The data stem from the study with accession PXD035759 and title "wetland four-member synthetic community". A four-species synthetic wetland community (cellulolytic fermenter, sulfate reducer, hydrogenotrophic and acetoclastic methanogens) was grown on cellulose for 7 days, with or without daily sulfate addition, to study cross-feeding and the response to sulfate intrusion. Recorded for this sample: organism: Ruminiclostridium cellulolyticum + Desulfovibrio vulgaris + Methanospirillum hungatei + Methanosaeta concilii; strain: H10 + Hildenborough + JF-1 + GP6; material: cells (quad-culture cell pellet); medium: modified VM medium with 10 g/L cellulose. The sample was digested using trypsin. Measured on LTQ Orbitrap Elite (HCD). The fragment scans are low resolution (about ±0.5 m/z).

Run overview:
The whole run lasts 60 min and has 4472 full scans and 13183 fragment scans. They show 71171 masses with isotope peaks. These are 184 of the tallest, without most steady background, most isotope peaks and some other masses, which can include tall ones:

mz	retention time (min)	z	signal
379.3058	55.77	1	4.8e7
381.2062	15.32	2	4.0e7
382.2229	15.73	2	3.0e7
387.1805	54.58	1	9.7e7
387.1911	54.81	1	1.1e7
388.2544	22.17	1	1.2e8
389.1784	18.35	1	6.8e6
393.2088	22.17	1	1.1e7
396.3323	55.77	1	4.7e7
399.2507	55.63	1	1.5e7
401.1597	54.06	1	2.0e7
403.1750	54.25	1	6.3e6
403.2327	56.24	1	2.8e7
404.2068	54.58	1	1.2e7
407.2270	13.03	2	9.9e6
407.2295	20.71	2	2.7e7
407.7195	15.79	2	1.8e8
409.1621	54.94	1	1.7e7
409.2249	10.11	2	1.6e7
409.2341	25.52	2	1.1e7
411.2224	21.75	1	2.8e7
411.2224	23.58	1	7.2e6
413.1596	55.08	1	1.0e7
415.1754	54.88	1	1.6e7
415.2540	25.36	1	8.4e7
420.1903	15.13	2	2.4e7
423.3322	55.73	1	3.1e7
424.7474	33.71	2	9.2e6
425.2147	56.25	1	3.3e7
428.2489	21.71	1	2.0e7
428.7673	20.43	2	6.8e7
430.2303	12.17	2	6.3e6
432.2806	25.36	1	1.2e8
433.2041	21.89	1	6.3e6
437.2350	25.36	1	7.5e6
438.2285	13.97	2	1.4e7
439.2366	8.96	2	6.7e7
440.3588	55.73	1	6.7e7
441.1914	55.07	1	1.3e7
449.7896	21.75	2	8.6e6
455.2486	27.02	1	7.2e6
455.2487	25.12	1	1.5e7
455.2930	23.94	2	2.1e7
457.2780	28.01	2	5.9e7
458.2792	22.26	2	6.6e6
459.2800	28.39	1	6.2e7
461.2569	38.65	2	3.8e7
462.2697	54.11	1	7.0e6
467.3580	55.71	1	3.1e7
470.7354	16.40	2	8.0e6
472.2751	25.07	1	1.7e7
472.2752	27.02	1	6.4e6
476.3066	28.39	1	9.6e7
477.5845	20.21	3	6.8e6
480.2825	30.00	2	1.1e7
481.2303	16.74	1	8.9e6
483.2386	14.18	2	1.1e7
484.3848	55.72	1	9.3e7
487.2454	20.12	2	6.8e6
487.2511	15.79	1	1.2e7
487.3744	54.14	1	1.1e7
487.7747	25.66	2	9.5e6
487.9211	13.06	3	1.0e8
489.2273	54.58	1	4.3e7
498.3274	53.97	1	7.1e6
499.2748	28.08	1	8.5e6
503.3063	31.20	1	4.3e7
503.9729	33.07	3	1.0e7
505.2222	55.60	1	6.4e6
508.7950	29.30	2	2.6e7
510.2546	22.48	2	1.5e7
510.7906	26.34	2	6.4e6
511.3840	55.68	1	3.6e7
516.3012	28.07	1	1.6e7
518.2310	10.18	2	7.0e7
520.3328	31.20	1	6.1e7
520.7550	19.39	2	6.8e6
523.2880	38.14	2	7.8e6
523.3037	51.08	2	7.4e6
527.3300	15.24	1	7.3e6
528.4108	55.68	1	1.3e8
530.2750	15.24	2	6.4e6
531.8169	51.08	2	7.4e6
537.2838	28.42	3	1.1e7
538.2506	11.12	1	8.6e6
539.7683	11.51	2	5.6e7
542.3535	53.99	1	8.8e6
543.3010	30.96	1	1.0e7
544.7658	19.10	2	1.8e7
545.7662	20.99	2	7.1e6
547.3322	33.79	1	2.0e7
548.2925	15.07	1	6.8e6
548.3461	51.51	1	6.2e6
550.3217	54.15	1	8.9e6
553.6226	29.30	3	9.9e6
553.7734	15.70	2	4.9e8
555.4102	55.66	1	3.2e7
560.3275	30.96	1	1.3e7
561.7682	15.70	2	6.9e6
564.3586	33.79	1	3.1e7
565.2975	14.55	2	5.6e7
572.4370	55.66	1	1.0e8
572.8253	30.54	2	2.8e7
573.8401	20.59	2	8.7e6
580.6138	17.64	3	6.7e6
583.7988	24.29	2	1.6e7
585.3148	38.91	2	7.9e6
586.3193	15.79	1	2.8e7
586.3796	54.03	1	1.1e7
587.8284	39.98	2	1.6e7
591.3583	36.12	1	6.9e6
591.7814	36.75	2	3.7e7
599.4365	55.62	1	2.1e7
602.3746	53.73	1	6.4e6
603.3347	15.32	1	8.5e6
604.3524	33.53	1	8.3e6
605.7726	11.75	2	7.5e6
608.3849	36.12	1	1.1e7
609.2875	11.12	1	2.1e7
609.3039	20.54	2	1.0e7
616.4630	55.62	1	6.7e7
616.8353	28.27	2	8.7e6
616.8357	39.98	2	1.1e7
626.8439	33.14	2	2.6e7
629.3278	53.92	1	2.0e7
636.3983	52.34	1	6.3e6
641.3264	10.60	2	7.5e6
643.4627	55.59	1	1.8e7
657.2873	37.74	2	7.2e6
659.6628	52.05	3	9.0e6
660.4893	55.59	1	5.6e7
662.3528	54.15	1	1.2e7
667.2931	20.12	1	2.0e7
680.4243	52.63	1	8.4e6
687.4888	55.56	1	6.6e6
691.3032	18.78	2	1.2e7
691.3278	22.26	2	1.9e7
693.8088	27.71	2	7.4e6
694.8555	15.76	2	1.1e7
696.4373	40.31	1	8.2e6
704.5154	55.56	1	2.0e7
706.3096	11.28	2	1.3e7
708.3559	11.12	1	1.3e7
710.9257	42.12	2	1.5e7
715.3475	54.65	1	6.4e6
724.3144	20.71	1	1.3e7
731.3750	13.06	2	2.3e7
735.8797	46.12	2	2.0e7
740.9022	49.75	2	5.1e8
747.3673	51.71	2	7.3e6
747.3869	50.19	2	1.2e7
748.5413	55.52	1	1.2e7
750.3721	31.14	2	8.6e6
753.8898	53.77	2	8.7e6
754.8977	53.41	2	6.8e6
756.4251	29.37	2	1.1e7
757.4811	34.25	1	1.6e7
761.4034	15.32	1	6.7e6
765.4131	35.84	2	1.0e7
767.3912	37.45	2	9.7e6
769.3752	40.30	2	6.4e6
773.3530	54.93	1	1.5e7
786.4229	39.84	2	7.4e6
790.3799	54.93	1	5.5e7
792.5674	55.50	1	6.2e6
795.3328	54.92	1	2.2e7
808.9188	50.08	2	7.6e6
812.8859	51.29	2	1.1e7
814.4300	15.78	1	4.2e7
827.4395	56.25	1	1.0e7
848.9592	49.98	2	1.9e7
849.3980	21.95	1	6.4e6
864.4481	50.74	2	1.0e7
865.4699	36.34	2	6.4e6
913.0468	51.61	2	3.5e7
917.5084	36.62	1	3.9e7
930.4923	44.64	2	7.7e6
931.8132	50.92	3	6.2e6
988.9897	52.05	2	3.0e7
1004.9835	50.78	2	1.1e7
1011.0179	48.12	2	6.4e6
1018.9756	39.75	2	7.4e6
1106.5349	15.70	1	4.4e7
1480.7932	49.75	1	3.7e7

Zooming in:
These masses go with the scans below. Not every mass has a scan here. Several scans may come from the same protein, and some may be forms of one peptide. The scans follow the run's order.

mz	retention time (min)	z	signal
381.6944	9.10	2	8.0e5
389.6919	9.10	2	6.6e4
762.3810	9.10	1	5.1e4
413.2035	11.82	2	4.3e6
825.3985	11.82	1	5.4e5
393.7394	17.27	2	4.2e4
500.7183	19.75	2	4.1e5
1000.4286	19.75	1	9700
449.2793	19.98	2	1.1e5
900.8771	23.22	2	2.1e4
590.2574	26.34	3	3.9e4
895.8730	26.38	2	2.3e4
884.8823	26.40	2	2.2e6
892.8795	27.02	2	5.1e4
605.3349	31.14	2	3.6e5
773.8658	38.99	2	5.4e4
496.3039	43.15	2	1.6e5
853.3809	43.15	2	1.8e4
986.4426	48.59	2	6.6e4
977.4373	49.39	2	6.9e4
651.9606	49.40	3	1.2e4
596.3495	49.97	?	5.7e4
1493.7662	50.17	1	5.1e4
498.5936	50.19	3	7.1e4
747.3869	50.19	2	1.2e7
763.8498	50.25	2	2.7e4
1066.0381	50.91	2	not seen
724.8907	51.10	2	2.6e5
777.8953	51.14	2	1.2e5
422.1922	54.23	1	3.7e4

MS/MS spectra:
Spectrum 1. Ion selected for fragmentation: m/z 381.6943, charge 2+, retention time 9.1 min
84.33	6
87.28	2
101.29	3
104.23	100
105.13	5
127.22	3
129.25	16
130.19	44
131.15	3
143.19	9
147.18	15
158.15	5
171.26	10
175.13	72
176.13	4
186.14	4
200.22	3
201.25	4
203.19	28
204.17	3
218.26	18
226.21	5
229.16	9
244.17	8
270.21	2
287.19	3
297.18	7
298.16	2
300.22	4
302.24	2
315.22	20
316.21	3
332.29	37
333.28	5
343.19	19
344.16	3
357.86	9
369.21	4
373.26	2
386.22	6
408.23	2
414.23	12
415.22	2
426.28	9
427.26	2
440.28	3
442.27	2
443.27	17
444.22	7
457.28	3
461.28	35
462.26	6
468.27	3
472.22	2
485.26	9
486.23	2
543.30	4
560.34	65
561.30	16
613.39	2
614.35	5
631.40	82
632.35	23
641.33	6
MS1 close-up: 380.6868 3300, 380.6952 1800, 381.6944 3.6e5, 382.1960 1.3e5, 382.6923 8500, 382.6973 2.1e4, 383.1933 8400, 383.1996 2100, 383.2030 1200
Candidates, best first:
* MAVENAK, very high
What each peak is: 631.40: y6, 175.13: a2, 560.34: y5, 130.19: y1-NH3, 332.29: y3, 461.28: y4, 203.19: b2, 632.35: y6 iso1, 315.22: y3-NH3, 218.26: y2, 443.27: y4-H2O, 561.30: y5 iso1, 129.25: y1-H2O, 147.18: y1, 462.26: y4 iso1, 614.35: y6-NH3, 543.30: y5-NH3, 200.22: y2-H2O, 302.24: b3, 613.39: y6-H2O

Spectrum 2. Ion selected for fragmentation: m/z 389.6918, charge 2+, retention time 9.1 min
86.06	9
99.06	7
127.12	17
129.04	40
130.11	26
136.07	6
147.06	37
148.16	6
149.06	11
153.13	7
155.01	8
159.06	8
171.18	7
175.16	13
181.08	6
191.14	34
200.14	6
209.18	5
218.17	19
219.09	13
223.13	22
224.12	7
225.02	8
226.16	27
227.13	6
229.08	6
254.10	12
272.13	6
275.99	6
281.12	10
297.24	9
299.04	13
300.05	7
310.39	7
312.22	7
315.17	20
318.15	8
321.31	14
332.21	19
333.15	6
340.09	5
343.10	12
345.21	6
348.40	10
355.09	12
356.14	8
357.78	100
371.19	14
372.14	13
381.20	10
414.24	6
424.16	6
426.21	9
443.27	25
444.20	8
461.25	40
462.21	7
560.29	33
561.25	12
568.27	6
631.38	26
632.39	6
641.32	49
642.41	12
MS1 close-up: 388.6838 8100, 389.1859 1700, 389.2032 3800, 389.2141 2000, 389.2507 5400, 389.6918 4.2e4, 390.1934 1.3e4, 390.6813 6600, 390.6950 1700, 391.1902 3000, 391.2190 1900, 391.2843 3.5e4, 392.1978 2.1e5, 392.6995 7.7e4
Relative to scan 1, this peptide measures about 16.00 Da heavier. Recurring here: scan 1's y1, y2, y3, y4, y5 and y6. Shifted by that mass: that scan's b2 to 219.09, b3 to 318.15.
Candidates, best first:
* M[Oxidation]AVENAK, very high
What each peak is: 461.25: y4, 129.04: y1-H2O, 147.06: y1, 191.14: a2, 560.29: y5, 631.38: y6, 443.27: y4-H2O, 315.17: y3-NH3, 332.21: y3, 218.17: y2, 219.09: b2, 318.15: b3, 462.21: y4 iso1, 200.14: y2-H2O

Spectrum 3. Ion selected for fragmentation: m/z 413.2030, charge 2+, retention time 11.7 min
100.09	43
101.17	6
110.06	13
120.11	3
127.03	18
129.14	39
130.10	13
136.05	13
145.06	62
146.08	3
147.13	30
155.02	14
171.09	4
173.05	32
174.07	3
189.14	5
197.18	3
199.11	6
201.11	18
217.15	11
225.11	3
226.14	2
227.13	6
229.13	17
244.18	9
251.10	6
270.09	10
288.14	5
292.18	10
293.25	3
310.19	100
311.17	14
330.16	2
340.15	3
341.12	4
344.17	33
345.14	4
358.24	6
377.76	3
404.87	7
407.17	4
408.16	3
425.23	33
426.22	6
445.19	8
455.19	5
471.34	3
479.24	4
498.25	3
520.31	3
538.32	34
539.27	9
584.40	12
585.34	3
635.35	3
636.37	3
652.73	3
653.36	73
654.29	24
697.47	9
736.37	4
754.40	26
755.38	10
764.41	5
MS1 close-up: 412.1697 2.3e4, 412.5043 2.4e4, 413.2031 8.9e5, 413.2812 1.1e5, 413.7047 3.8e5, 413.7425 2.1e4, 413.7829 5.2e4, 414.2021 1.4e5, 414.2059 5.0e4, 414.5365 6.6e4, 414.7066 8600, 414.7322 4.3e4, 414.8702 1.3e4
Candidates, best first:
* ATDIDYK, very high
What each peak is: 310.19: y2, 653.36: y5, 145.06: a2, 129.14: y1-H2O, 538.32: y4, 425.23: y3, 173.05: b2, 147.13: y1, 754.40: y6, 654.29: y5 iso1, 155.02: b2-H2O, 136.05: Y immonium, 292.18: y2-H2O, 755.38: y6 iso1, 270.09: b3-H2O, 539.27: y4 iso1, 426.22: y3 iso1, 288.14: b3, 407.17: y3-H2O, 736.37: y6-H2O, 520.31: y4-H2O, 377.76: y6++, 636.37: y5-NH3, 635.35: y5-H2O, 498.25: b5-H2O

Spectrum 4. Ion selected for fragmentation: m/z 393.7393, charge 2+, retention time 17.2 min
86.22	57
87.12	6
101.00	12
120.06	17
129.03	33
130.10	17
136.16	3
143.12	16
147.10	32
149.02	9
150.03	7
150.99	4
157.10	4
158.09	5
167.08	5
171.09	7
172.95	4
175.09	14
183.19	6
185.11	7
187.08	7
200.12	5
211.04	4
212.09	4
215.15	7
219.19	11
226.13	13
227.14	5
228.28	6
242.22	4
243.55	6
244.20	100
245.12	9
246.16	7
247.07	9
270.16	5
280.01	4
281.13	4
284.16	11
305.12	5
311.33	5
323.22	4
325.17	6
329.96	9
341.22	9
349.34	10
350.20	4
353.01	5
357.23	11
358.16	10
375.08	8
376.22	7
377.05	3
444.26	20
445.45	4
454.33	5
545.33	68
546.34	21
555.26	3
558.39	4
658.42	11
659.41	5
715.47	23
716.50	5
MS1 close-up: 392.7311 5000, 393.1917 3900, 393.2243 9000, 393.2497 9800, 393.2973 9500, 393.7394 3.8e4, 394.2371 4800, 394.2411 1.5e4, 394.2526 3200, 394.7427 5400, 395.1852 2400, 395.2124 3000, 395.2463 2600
Candidates, best first:
* AGITSLPK, very high
What each peak is: 244.20: y2, 545.33: y5, 86.22: L/I immonium, 129.03: b2, 147.10: y1, 715.47: y7, 546.34: y5 iso1, 444.26: y4, 226.13: y2-H2O, 101.00: a2, 357.23: y3, 658.42: y6, 349.34: y7-H2O++, 329.96: y6++, 325.17: b4-H2O, 659.41: y6 iso1, 716.50: y7 iso1, 445.45: y4 iso1, 242.22: b3

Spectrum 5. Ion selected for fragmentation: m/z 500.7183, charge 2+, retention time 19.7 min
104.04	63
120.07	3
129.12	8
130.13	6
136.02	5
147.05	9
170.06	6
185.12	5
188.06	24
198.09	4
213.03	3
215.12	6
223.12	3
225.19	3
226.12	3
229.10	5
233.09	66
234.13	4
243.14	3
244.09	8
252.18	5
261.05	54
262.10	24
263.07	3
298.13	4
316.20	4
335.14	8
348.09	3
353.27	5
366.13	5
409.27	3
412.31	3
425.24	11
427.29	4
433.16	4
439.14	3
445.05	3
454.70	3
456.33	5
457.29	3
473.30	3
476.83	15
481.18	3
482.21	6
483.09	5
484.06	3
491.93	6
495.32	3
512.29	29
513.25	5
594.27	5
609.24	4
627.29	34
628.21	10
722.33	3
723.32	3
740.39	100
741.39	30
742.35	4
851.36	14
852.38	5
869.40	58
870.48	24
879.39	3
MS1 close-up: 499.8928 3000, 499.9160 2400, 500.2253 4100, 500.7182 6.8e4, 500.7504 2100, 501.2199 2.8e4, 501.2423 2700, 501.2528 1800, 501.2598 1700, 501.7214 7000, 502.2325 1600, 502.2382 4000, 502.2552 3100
Candidates, best first:
* MELDSYDK, very high
What each peak is: 740.39: y6, 233.09: a2, 869.40: y7, 261.05: b2, 627.29: y5, 741.39: y6 iso1, 512.29: y4, 870.48: y7 iso1, 851.36: y7-H2O, 425.24: y3, 628.21: y5 iso1, 147.05: y1, 129.12: y1-H2O, 136.02: Y immonium, 513.25: y4 iso1, 609.24: y5-H2O, 495.32: y4-NH3, 243.14: b2-H2O

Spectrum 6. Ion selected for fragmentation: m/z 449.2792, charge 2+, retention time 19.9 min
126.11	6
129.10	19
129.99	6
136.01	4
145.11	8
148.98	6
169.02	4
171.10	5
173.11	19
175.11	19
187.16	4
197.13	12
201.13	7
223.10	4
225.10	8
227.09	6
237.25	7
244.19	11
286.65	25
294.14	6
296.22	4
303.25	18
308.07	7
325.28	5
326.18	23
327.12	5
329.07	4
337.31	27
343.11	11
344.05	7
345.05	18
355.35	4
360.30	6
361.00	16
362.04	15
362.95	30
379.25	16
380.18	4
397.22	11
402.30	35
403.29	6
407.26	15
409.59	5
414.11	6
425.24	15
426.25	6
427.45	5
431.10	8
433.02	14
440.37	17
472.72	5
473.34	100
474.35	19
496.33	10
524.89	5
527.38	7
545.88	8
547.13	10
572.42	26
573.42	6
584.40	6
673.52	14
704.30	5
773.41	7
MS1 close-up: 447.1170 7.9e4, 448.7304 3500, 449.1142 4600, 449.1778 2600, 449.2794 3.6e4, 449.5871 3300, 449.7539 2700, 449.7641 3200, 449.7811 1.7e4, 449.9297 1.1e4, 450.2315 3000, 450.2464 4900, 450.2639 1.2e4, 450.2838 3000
Candidates, best first:
* [Gln->pyro-Glu]-QLTVAVKR, very high
What each peak is: 473.34: y4, 402.30: y3, 337.31: y6++, 572.42: y5, 286.65: y5++, 326.18: b3, 175.11: y1, 474.35: y4 iso1, 303.25: y2, 440.37: p-H2O++, 407.26: b4-H2O, 425.24: b4, 673.52: y6, 197.13: a2, 397.22: a4, 496.33: b5, 225.10: b2, 573.42: y5 iso1, 403.29: y3 iso1

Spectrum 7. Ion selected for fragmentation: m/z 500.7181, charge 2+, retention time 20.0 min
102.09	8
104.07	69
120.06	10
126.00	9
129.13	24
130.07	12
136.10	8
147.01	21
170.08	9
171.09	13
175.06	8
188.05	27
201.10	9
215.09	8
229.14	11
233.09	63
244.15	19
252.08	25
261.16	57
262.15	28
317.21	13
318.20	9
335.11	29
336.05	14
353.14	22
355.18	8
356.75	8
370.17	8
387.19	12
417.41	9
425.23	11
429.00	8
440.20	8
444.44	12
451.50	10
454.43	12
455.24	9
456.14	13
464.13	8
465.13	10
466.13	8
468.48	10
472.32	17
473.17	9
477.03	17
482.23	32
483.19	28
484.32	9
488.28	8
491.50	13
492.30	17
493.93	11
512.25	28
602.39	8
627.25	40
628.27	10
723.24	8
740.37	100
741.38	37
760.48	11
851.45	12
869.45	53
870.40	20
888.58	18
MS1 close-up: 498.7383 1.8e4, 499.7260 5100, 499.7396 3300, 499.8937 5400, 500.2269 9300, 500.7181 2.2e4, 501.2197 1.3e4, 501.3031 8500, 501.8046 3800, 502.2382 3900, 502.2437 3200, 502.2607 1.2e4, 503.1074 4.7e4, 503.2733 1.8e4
The same precursor as scan 5 and at about the same time. Recurring here: scan 5's b2, y1, y3, y4, y5, y6 and y7.
Candidates, best first:
* MELDSYDK, very high
What each peak is: 740.37: y6, 233.09: a2, 261.16: b2, 869.45: y7, 627.25: y5, 741.38: y6 iso1, 512.25: y4, 262.15: y2, 129.13: y1-H2O, 147.01: y1, 870.40: y7 iso1, 244.15: y2-H2O, 425.23: y3, 628.27: y5 iso1, 723.24: y6-NH3, 136.10: Y immonium

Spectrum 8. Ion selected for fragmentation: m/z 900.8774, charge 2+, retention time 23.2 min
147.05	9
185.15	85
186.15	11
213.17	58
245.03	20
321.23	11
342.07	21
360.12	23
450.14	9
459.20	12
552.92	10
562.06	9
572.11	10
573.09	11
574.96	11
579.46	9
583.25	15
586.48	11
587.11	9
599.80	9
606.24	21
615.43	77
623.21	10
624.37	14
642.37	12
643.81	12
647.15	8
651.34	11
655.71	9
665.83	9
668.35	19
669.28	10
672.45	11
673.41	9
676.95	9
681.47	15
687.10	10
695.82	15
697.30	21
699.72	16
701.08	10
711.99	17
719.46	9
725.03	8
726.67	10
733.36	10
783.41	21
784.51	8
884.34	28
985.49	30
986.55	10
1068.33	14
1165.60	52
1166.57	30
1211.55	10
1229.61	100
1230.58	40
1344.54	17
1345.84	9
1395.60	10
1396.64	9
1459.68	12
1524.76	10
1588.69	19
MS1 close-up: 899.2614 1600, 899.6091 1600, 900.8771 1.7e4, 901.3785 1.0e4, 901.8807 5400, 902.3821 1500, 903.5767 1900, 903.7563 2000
Candidates, best first:
* LVEDDPM[Oxidation]TTDW[Dioxidation]ESSK, high
What each peak is: 1229.61: y10, 185.15: a2, 615.43: y10++, 213.17: b2, 1230.58: y10 iso1, 985.49: y8, 884.34: y7, 783.41: y6, 1588.69: y13, 668.35: y5, 1344.54: y11, 1459.68: y12, 651.34: b6-H2O or y5-NH3, 321.23: y3, 986.55: y8 iso1, 1211.55: y10-H2O, 147.05: y1, 450.14: y4, 784.51: y6 iso1

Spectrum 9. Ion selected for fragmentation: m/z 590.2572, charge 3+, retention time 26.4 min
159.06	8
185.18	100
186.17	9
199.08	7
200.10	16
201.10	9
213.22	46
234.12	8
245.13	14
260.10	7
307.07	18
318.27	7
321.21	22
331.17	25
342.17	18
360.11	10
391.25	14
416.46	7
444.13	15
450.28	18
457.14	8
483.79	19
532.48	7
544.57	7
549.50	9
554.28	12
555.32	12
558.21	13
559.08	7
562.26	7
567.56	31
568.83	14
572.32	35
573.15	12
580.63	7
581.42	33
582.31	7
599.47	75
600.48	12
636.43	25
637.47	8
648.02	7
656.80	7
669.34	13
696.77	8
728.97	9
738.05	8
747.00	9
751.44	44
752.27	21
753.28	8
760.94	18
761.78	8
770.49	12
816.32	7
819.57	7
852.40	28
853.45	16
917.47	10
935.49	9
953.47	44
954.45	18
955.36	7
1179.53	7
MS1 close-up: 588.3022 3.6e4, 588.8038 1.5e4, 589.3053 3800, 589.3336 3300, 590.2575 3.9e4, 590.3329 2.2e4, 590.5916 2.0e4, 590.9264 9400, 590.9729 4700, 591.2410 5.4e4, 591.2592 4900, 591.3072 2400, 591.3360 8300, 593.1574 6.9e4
Compared with scan 8, the neutral mass is about 31.99 Da lighter. The peaks in common include scan 8's b2, y3 and y4. Shifted by that mass, divided by the ion's charge: that scan's y5 to 636.43, y6 to 751.44, y7 to 852.40, y8 to 953.47, y10++ to 599.47.
Candidates, best first:
* LVEDDPM[Oxidation]TTDWESSK, very high
What each peak is: 185.18: a2, 599.47: y10++, 213.22: b2, 751.44: y6, 953.47: y8, 572.32: b5, 567.56: b10++, 852.40: y7, 636.43: y5, 321.21: y3, 752.27: y6 iso1, 954.45: y8 iso1, 342.17: b3, 450.28: y4, 853.45: y7 iso1, 669.34: b6, 554.28: b5-H2O, 573.15: b5 iso1, 917.47: b8, 935.49: y8-H2O, 159.06: W immonium, 234.12: y2, 457.14: b4, 637.47: y5 iso1, 656.80: y11++, 648.02: y11-H2O++, 819.57: y14-H2O++, 816.32: b7, 1179.53: y10-H2O

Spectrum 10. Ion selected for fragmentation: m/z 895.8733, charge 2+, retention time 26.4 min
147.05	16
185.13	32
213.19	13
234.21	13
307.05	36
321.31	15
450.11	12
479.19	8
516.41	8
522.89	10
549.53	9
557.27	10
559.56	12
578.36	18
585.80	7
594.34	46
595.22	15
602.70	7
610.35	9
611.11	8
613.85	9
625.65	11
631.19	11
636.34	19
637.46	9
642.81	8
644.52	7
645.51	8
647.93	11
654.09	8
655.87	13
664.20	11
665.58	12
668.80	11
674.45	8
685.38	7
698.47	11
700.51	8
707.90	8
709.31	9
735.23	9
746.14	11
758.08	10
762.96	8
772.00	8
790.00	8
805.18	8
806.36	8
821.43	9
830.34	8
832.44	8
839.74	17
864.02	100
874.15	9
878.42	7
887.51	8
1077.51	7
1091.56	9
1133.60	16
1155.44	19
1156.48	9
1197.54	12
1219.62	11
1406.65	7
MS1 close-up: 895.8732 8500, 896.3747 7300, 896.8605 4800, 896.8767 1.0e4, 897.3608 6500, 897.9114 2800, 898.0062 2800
Compared with scan 9, this peptide measures about 21.98 Da heavier. Recurring here: that scan's b2, y2, y3, y4 and y5. Shifted by that mass: scan 9's b5 to 594.34.
Candidates, best first:
* LVEDDPM[Oxidation]TTDWESSK + a sodium ion in place of a proton (+21.982 Da) (site open), high
What each peak is: 594.34: b5, 185.13: a2, 636.34: y5, 1155.44: b10, 147.05: y1, 321.31: y3, 595.22: b5 iso1, 234.21: y2, 213.19: b2, 450.11: y4, 1197.54: y10, 1156.48: b10 iso1, 637.46: y5 iso1, 790.00: y13++, 830.34: y14-H2O++

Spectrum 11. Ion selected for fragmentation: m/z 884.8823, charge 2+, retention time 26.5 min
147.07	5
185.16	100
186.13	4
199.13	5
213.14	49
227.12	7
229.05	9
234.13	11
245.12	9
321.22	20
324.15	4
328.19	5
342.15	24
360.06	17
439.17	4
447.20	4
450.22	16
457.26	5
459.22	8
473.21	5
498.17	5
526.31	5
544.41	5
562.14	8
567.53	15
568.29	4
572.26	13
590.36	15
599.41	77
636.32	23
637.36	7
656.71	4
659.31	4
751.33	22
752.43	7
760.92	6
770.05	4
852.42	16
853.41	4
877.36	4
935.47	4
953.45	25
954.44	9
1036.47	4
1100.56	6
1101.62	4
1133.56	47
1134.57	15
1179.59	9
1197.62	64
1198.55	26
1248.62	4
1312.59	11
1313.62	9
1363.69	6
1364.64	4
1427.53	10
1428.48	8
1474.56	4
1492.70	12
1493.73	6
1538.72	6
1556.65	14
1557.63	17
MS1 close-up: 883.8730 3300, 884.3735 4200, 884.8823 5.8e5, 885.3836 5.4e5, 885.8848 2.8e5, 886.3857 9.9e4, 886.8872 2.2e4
Same neutral mass as scan 9, in a different charge state and at about the same time. The peaks in common include scan 9's y3, y4, y5, y6, y7, y8, y10++ and y11++.
Candidates, best first:
* LVEDDPM[Oxidation]TTDWESSK, very high
What each peak is: 185.16: a2, 599.41: y10++, 1197.62: y10, 213.14: b2, 1133.56: b10, 1198.55: y10 iso1, 953.45: y8, 342.15: b3, 636.32: y5, 751.33: y6, 321.22: y3, 1557.63: y13 iso1, 450.22: y4, 852.42: y7, 590.36: y10-H2O++, 1134.57: b10 iso1, 1556.65: y13, 572.26: b5, 1312.59: y11, 234.13: y2, 1427.53: y12, 954.44: y8 iso1, 1313.62: y11 iso1, 1179.59: y10-H2O, 1428.48: y12 iso1, 637.36: y5 iso1, 752.43: y6 iso1, 1538.72: y13-H2O, 1100.56: y9, 544.41: a5, 457.26: b4, 147.07: y1, 853.41: y7 iso1, 1101.62: y9 iso1, 656.71: y11++, 324.15: b3-H2O, 439.17: b4-H2O, 935.47: y8-H2O

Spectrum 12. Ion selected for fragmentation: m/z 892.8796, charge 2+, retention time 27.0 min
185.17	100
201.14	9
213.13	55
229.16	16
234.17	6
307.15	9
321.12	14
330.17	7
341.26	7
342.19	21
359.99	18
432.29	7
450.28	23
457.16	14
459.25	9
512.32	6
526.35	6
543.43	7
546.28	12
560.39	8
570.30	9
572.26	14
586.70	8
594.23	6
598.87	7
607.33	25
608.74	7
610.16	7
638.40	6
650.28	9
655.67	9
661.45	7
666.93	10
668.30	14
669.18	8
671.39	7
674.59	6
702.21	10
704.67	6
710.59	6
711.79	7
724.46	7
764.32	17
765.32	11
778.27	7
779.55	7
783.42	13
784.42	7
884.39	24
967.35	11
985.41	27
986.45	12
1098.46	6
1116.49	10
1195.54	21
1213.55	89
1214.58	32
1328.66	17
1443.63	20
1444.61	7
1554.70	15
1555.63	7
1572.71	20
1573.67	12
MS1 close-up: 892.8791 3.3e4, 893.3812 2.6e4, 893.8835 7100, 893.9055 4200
Relative to scan 8, this peptide measures about 16.00 Da lighter. Recurring here: scan 8's b2, y3, y4, y5, y6, y7 and y8. Moved by the same mass, divided by the ion's charge: that scan's y10 to 1213.55, y10++ to 607.33, y11 to 1328.66, y12 to 1443.63, y13 to 1572.71.
Candidates, best first:
* LVEDDPMTTDW[Dioxidation]ESSK, high
What each peak is: 185.17: a2, 1213.55: y10, 213.13: b2, 1214.58: y10 iso1, 985.41: y8, 607.33: y10++, 884.39: y7, 450.28: y4, 342.19: b3, 1195.54: y10-H2O, 1572.71: y13, 1443.63: y12, 1328.66: y11, 1554.70: y13-H2O, 572.26: b5, 668.30: y5, 457.16: b4, 321.12: y3, 783.42: y6, 986.45: y8 iso1, 1573.67: y13 iso1, 967.35: y8-H2O, 1116.49: y9, 650.28: y5-H2O, 432.29: y4-H2O, 1444.61: y12 iso1, 784.42: y6 iso1, 234.17: y2, 1098.46: y9-H2O

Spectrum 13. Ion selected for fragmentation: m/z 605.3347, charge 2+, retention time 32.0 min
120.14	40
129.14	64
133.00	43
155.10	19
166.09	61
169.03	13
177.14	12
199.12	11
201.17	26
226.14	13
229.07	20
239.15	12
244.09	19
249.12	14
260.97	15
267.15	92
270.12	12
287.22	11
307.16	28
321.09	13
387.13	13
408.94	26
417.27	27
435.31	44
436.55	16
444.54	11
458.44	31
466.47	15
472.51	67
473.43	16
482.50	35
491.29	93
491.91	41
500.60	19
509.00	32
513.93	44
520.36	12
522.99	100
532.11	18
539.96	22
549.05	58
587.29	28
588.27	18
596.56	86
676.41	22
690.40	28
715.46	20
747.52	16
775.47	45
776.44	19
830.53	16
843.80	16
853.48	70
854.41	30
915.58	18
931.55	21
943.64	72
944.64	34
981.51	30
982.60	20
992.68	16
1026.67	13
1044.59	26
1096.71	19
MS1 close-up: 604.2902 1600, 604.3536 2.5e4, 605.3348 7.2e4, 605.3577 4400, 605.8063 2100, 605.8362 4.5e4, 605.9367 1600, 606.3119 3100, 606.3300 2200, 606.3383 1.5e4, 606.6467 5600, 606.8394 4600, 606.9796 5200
Candidates, best first: none found

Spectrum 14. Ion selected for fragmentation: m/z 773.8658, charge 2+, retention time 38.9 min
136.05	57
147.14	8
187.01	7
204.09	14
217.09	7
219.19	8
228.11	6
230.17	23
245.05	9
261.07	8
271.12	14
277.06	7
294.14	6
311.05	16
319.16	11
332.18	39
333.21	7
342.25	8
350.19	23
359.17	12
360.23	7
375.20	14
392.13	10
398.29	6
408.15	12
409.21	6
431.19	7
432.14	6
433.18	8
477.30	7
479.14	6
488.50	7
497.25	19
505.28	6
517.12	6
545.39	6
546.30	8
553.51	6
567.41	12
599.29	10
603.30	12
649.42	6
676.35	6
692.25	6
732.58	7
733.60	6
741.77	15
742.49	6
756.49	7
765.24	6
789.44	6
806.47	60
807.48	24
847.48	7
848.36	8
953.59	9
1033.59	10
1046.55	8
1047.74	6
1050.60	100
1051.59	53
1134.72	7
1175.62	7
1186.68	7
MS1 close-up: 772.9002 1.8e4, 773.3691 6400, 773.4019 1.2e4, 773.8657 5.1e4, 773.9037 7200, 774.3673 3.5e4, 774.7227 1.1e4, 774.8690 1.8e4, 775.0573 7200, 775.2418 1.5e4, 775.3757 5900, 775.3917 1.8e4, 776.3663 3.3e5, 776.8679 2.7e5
Candidates, best first:
* VSYM[Oxidation]PFPYNIDGK, very high
What each peak is: 1050.60: y9, 806.47: y7, 136.05: Y immonium, 1051.59: y9 iso1, 332.18: b3-H2O, 807.48: y7 iso1, 350.19: b3, 497.25: b4, 204.09: y2, 319.16: y3, 599.29: y10++, 1033.59: y9-NH3, 953.59: y8, 147.14: y1, 546.30: y5, 477.30: y8++, 479.14: b4-H2O, 789.44: y7-NH3

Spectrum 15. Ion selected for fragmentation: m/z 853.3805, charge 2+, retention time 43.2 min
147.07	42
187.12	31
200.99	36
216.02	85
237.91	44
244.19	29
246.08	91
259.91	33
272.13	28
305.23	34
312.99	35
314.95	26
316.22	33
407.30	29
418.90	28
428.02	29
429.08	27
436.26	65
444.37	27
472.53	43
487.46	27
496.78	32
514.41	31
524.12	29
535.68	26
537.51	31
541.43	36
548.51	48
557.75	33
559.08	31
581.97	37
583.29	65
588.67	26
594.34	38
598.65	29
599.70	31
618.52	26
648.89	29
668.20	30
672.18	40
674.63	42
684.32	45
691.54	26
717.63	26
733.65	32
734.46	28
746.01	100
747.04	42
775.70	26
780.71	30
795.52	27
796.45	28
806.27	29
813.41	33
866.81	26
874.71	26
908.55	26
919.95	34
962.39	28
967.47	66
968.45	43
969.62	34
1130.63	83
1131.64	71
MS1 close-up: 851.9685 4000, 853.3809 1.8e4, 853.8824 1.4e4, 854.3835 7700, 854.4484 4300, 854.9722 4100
Candidates, best first:
* MNSNEYGDVLFMSAK, very high
What each peak is: 246.08: b2, 1130.63: y10, 1131.64: y10 iso1, 967.47: y9, 436.26: y4, 583.29: y5, 968.45: y9 iso1, 147.07: y1, 305.23: y3, 795.52: y7

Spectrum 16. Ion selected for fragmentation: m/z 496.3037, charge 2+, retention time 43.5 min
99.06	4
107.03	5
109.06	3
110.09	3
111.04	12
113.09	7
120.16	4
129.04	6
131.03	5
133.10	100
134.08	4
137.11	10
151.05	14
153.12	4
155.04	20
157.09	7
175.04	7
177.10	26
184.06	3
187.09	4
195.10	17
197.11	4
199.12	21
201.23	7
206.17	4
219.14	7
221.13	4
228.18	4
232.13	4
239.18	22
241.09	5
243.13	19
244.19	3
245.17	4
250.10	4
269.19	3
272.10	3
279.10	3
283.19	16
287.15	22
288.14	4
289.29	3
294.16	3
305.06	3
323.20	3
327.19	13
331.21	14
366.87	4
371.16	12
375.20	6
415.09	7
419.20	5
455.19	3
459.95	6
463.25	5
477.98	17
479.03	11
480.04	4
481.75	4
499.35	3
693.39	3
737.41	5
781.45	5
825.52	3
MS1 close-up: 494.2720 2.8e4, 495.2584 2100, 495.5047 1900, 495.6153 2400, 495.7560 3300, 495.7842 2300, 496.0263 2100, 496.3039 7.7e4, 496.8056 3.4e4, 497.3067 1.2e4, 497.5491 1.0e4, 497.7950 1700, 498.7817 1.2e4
Candidates, best first: none found

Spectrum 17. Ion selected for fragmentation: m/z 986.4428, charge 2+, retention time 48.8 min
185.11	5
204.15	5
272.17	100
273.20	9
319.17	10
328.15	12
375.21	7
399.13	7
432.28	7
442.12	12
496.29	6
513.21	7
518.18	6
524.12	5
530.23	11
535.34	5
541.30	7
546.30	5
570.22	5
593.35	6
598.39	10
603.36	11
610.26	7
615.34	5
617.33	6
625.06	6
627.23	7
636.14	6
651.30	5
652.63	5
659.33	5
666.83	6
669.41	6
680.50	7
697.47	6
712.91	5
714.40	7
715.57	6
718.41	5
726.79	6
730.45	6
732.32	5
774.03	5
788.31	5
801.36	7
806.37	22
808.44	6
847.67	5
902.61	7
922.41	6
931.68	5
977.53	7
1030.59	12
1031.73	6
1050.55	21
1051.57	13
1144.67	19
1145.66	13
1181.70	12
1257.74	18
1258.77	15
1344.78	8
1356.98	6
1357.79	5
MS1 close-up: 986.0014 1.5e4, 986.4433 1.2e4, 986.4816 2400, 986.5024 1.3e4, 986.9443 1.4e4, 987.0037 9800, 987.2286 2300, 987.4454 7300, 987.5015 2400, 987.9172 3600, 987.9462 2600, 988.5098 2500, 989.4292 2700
Compared with scan 14, the neutral mass is about 425.15 Da heavier. Recurring here: that scan's y2, y3, y5, y7 and y9. Shifted by that mass: scan 14's b4 to 922.41 (b8 here).
Candidates, best first:
* NPDDVSYMPFPYNIDGK, very high
What each peak is: 806.37: y7, 1050.55: y9, 1051.57: y9 iso1, 442.12: b4, 1181.70: y10, 319.17: y3, 1344.78: y11, 513.21: a5, 977.53: p-H2O++, 432.28: y4, 541.30: b5, 610.26: b6-H2O, 922.41: b8, 788.31: y7-H2O, 546.30: y5, 524.12: b5-NH3, 204.15: y2

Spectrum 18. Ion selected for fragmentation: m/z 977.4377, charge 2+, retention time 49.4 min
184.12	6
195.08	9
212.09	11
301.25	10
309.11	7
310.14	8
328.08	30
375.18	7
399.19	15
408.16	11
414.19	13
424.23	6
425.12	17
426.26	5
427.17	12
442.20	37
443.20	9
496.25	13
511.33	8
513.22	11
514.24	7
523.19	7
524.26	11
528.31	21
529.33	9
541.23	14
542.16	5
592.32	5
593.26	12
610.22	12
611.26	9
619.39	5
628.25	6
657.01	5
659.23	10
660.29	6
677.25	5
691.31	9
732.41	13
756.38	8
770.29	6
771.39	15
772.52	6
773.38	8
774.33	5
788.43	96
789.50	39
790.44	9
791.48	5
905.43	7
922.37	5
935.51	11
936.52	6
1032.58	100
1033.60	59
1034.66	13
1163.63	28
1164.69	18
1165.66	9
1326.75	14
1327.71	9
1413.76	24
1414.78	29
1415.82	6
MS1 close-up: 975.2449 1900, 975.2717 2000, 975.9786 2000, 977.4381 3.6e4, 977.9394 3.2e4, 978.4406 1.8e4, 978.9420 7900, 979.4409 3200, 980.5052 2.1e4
Against scan 17, this peptide measures about 18.01 Da lighter. The peaks in common include that scan's b4, b5 and b8. Moved by the same mass: that scan's y3 to 301.25, y5 to 528.31, y7 to 788.43, y9 to 1032.58, y10 to 1163.63.
Candidates, best first:
* NPDDVSYMPFPYNID[Dehydrated]GK, high
What each peak is: 1032.58: y9, 788.43: y7, 1033.60: y9 iso1, 789.50: y7 iso1, 442.20: b4, 1163.63: y10, 1413.76: y12, 528.31: y5, 1164.69: y10 iso1, 425.12: b4-NH3, 771.39: y7-NH3, 1326.75: y11, 541.23: b5, 414.19: y4 or a4, 610.22: b6-H2O, 212.09: b2, 935.51: y8, 513.22: a5, 524.26: b5-NH3, 301.25: y3, 529.33: y5 iso1, 195.08: b2-NH3, 1327.71: y11 iso1, 691.31: y6, 443.20: b4 iso1, 310.14: b3-NH3, 773.38: b7-H2O, 511.33: y5-NH3, 309.11: b3-H2O, 523.19: b5-H2O, 905.43: b8-NH3, 628.25: b6, 936.52: y8 iso1, 184.12: a2, 424.23: b4-H2O, 772.52: y7-NH3 iso1, 922.37: b8, 542.16: b5 iso1, 426.26: b4-NH3 iso1

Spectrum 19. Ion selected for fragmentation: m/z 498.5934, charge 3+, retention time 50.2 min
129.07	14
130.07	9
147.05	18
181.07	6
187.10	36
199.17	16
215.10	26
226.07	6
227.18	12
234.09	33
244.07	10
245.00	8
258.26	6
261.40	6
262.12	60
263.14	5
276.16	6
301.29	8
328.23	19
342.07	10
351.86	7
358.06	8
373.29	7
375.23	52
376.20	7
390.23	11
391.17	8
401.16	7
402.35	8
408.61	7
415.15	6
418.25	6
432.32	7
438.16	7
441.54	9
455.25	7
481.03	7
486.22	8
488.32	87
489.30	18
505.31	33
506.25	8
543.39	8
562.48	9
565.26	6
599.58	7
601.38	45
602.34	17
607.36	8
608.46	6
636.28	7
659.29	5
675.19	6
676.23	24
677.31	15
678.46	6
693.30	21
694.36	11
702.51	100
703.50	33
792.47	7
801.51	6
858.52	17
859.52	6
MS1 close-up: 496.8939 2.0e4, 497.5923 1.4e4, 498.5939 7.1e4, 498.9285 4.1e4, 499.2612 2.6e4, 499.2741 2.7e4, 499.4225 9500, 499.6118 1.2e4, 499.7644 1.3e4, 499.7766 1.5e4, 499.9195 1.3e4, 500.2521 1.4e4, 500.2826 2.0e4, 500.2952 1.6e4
Candidates, best first:
* NFQDMGVTLLIDK, very high
What each peak is: 702.51: y6, 488.32: y4, 262.12: y2 or b2, 375.23: y3, 601.38: y5, 703.50: y6 iso1, 234.09: a2, 505.31: b4, 676.23: b6-NH3, 693.30: b6, 147.05: y1, 489.30: y4 iso1, 858.52: y8, 602.34: y5 iso1, 129.07: y1-H2O, 694.36: b6 iso1, 390.23: b3, 244.07: b2-H2O or y2-H2O, 301.29: y5++, 506.25: b4 iso1, 351.86: y6++, 636.28: b5, 438.16: b8-H2O++, 376.20: y3 iso1, 792.47: b7, 801.51: y7, 859.52: y8 iso1

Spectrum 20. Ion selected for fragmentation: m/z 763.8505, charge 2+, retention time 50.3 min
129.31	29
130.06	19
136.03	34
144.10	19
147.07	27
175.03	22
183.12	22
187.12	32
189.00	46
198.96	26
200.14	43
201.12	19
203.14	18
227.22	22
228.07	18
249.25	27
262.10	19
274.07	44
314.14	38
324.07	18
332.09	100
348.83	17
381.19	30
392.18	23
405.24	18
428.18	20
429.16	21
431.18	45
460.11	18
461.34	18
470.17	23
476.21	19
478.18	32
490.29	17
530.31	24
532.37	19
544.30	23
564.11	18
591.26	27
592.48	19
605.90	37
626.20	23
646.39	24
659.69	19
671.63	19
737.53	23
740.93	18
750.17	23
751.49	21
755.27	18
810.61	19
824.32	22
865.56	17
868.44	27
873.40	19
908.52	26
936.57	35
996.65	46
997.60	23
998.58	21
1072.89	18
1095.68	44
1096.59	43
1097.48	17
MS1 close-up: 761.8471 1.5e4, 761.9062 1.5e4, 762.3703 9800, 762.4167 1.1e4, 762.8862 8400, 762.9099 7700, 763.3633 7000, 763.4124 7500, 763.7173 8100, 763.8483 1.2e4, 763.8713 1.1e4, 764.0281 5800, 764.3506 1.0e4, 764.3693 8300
Candidates, best first:
* SDAMWAAFDAVTNK, high
What each peak is: 274.07: b3, 936.57: y9, 591.26: b5, 147.07: y1, 175.03: a2, 532.37: y5, 405.24: b4, 203.14: b2, 865.56: y8

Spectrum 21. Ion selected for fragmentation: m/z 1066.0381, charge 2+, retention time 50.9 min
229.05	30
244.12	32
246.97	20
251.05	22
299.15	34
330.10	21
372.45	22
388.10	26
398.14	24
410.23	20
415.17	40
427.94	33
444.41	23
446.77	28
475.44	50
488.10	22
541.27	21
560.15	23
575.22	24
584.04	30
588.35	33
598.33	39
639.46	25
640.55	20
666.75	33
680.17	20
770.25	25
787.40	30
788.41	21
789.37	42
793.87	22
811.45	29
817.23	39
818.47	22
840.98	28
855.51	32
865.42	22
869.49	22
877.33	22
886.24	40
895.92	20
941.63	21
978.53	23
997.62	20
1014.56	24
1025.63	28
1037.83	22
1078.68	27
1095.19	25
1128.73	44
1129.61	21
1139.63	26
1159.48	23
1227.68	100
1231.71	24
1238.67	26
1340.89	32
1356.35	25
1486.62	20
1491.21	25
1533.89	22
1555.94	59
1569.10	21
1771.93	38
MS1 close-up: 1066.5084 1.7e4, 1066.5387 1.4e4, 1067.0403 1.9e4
Candidates, best first:
* DMIDTGGTIVNGANALIEAGAK, high
What each peak is: 1227.68: y13, 1555.94: y17, 475.44: y5, 1128.73: y12, 1771.93: y19, 588.35: y6, 1340.89: y14, 229.05: b2-H2O, 1014.56: y11, 869.49: y9-NH3, 1129.61: y12 iso1, 997.62: y11-NH3, 246.97: b2

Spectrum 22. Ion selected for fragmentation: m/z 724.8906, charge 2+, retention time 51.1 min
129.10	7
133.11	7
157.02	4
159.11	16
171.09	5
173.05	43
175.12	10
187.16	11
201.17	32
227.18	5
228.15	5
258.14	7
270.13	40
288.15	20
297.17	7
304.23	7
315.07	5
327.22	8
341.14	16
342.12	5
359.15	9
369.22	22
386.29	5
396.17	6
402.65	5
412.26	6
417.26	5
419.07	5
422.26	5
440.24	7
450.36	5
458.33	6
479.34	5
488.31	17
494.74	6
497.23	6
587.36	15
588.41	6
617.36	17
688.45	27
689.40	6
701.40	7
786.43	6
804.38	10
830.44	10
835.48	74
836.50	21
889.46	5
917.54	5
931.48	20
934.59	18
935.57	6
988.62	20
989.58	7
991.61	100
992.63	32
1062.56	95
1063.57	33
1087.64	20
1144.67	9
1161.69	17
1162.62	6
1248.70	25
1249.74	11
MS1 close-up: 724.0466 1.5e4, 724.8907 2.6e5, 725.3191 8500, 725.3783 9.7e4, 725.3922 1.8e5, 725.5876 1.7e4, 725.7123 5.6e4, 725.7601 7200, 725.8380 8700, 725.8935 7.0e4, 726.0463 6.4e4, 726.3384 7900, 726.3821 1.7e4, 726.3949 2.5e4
Candidates, best first:
* SLSVAGVFAEAIER, very high
What each peak is: 991.61: y9, 1062.56: y10, 835.48: y7, 173.05: a2, 270.13: b3-H2O, 1063.57: y10 iso1, 201.17: b2, 992.63: y9 iso1, 688.45: y6, 1248.70: y12, 369.22: b4-H2O, 836.50: y7 iso1, 288.15: b3, 934.59: y8, 488.31: y4, 1161.69: y11, 617.36: y5, 1249.74: y12 iso1, 175.12: y1, 1144.67: y11-NH3, 440.24: b5-H2O, 304.23: y2, 1162.62: y11 iso1, 935.57: y8 iso1, 458.33: b5, 689.40: y6 iso1, 497.23: b6-H2O, 917.54: y8-NH3, 417.26: y3

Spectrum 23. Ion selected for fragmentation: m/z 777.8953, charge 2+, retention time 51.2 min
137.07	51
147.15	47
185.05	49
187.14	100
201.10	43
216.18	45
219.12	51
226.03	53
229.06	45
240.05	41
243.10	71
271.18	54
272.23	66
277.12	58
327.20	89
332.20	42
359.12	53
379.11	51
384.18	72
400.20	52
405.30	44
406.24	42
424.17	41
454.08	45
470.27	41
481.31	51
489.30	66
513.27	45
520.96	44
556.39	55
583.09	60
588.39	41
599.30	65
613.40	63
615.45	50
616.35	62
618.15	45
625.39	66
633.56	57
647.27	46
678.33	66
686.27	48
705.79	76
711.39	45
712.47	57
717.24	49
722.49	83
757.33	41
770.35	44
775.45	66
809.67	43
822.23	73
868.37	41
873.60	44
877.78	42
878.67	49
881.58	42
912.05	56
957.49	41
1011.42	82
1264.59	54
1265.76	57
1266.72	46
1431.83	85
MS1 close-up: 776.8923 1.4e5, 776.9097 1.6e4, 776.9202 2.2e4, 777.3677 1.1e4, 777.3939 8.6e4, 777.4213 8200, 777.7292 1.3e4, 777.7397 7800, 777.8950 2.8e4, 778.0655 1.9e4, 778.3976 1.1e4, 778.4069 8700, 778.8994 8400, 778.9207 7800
Candidates, best first: no confident match

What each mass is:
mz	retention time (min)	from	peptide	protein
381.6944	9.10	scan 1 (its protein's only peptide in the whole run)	MAVENAK	3-oxoacyl-[acyl-carrier-protein] synthase 2 (B8I7Q9) (rests on one peptide)
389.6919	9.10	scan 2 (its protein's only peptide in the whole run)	M[Oxidation]AVENAK	3-oxoacyl-[acyl-carrier-protein] synthase 2 (B8I7Q9) (rests on one peptide)
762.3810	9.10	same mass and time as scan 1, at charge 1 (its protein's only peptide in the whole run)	MAVENAK	3-oxoacyl-[acyl-carrier-protein] synthase 2 (B8I7Q9) (rests on one peptide)
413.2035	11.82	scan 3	ATDIDYK	rpsR
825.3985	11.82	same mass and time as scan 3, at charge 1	ATDIDYK	rpsR
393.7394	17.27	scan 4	AGITSLPK	Extracellular solute-binding protein family 1 (B8I8V9)
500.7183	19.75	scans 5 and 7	MELDSYDK	Extracellular solute-binding protein family 1 (B8I8V9)
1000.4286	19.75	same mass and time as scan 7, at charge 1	MELDSYDK	Extracellular solute-binding protein family 1 (B8I8V9)
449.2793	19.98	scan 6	[Gln->pyro-Glu]-QLTVAVKR	rpsR
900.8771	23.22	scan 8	LVEDDPM[Oxidation]TTDW[Dioxidation]ESSK	Extracellular solute-binding protein family 1 (B8I8V9)
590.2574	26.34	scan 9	LVEDDPM[Oxidation]TTDWESSK	Extracellular solute-binding protein family 1 (B8I8V9)
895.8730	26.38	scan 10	LVEDDPM[Oxidation]TTDWESSK with a sodium ion in place of a proton (+21.982 Da) (unlocalised)	Extracellular solute-binding protein family 1 (B8I8V9)
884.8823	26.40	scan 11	LVEDDPM[Oxidation]TTDWESSK	Extracellular solute-binding protein family 1 (B8I8V9)
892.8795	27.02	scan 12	LVEDDPMTTDW[Dioxidation]ESSK	Extracellular solute-binding protein family 1 (B8I8V9)
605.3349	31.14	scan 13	no label	-
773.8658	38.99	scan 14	VSYM[Oxidation]PFPYNIDGK	Extracellular solute-binding protein family 1 (B8I8V9)
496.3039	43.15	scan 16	no label	-
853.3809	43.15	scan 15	MNSNEYGDVLFMSAK	Extracellular solute-binding protein family 1 (B8I8V9)
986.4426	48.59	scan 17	NPDDVSYMPFPYNIDGK	Extracellular solute-binding protein family 1 (B8I8V9)
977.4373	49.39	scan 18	NPDDVSYMPFPYNID[Dehydrated]GK	Extracellular solute-binding protein family 1 (B8I8V9)
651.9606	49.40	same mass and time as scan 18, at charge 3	NPDDVSYMPFPYNID[Dehydrated]GK	Extracellular solute-binding protein family 1 (B8I8V9)
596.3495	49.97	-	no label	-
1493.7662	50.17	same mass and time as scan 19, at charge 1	NFQDMGVTLLIDK	Extracellular solute-binding protein family 1 (B8I8V9)
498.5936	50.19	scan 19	NFQDMGVTLLIDK	Extracellular solute-binding protein family 1 (B8I8V9)
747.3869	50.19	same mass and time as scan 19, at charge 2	NFQDMGVTLLIDK	Extracellular solute-binding protein family 1 (B8I8V9)
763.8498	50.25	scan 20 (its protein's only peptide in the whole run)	SDAMWAAFDAVTNK	Extracellular solute-binding protein family 1 (B8I951) (rests on one peptide)
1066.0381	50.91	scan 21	DMIDTGGTIVNGANALIEAGAK	prs
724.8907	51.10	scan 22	SLSVAGVFAEAIER	prs
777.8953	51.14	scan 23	no label	-
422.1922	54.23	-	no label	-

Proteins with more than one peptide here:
- Scans 3 and 6: 2 peptides of Small ribosomal subunit protein bS18 (rpsR, B8I3W8). These scans cover residues 42-48 and 78-85 of its 97 residues.
- Scans 4, 5, 7, 8, 9, 10, 11, 12, 14, 15, 17, 18 and 19: 7 peptides of Extracellular solute-binding protein family 1 (Ccel_2997, B8I8V9). These scans cover residues 65-72, 106-120, 177-184, 264-278, 305-321 and 378-390 of its 462 residues.
- Scans 21 and 22: 2 peptides of Ribose-phosphate pyrophosphokinase (prs, B8I058). These scans cover residues 225-246 and 292-305 of its 319 residues.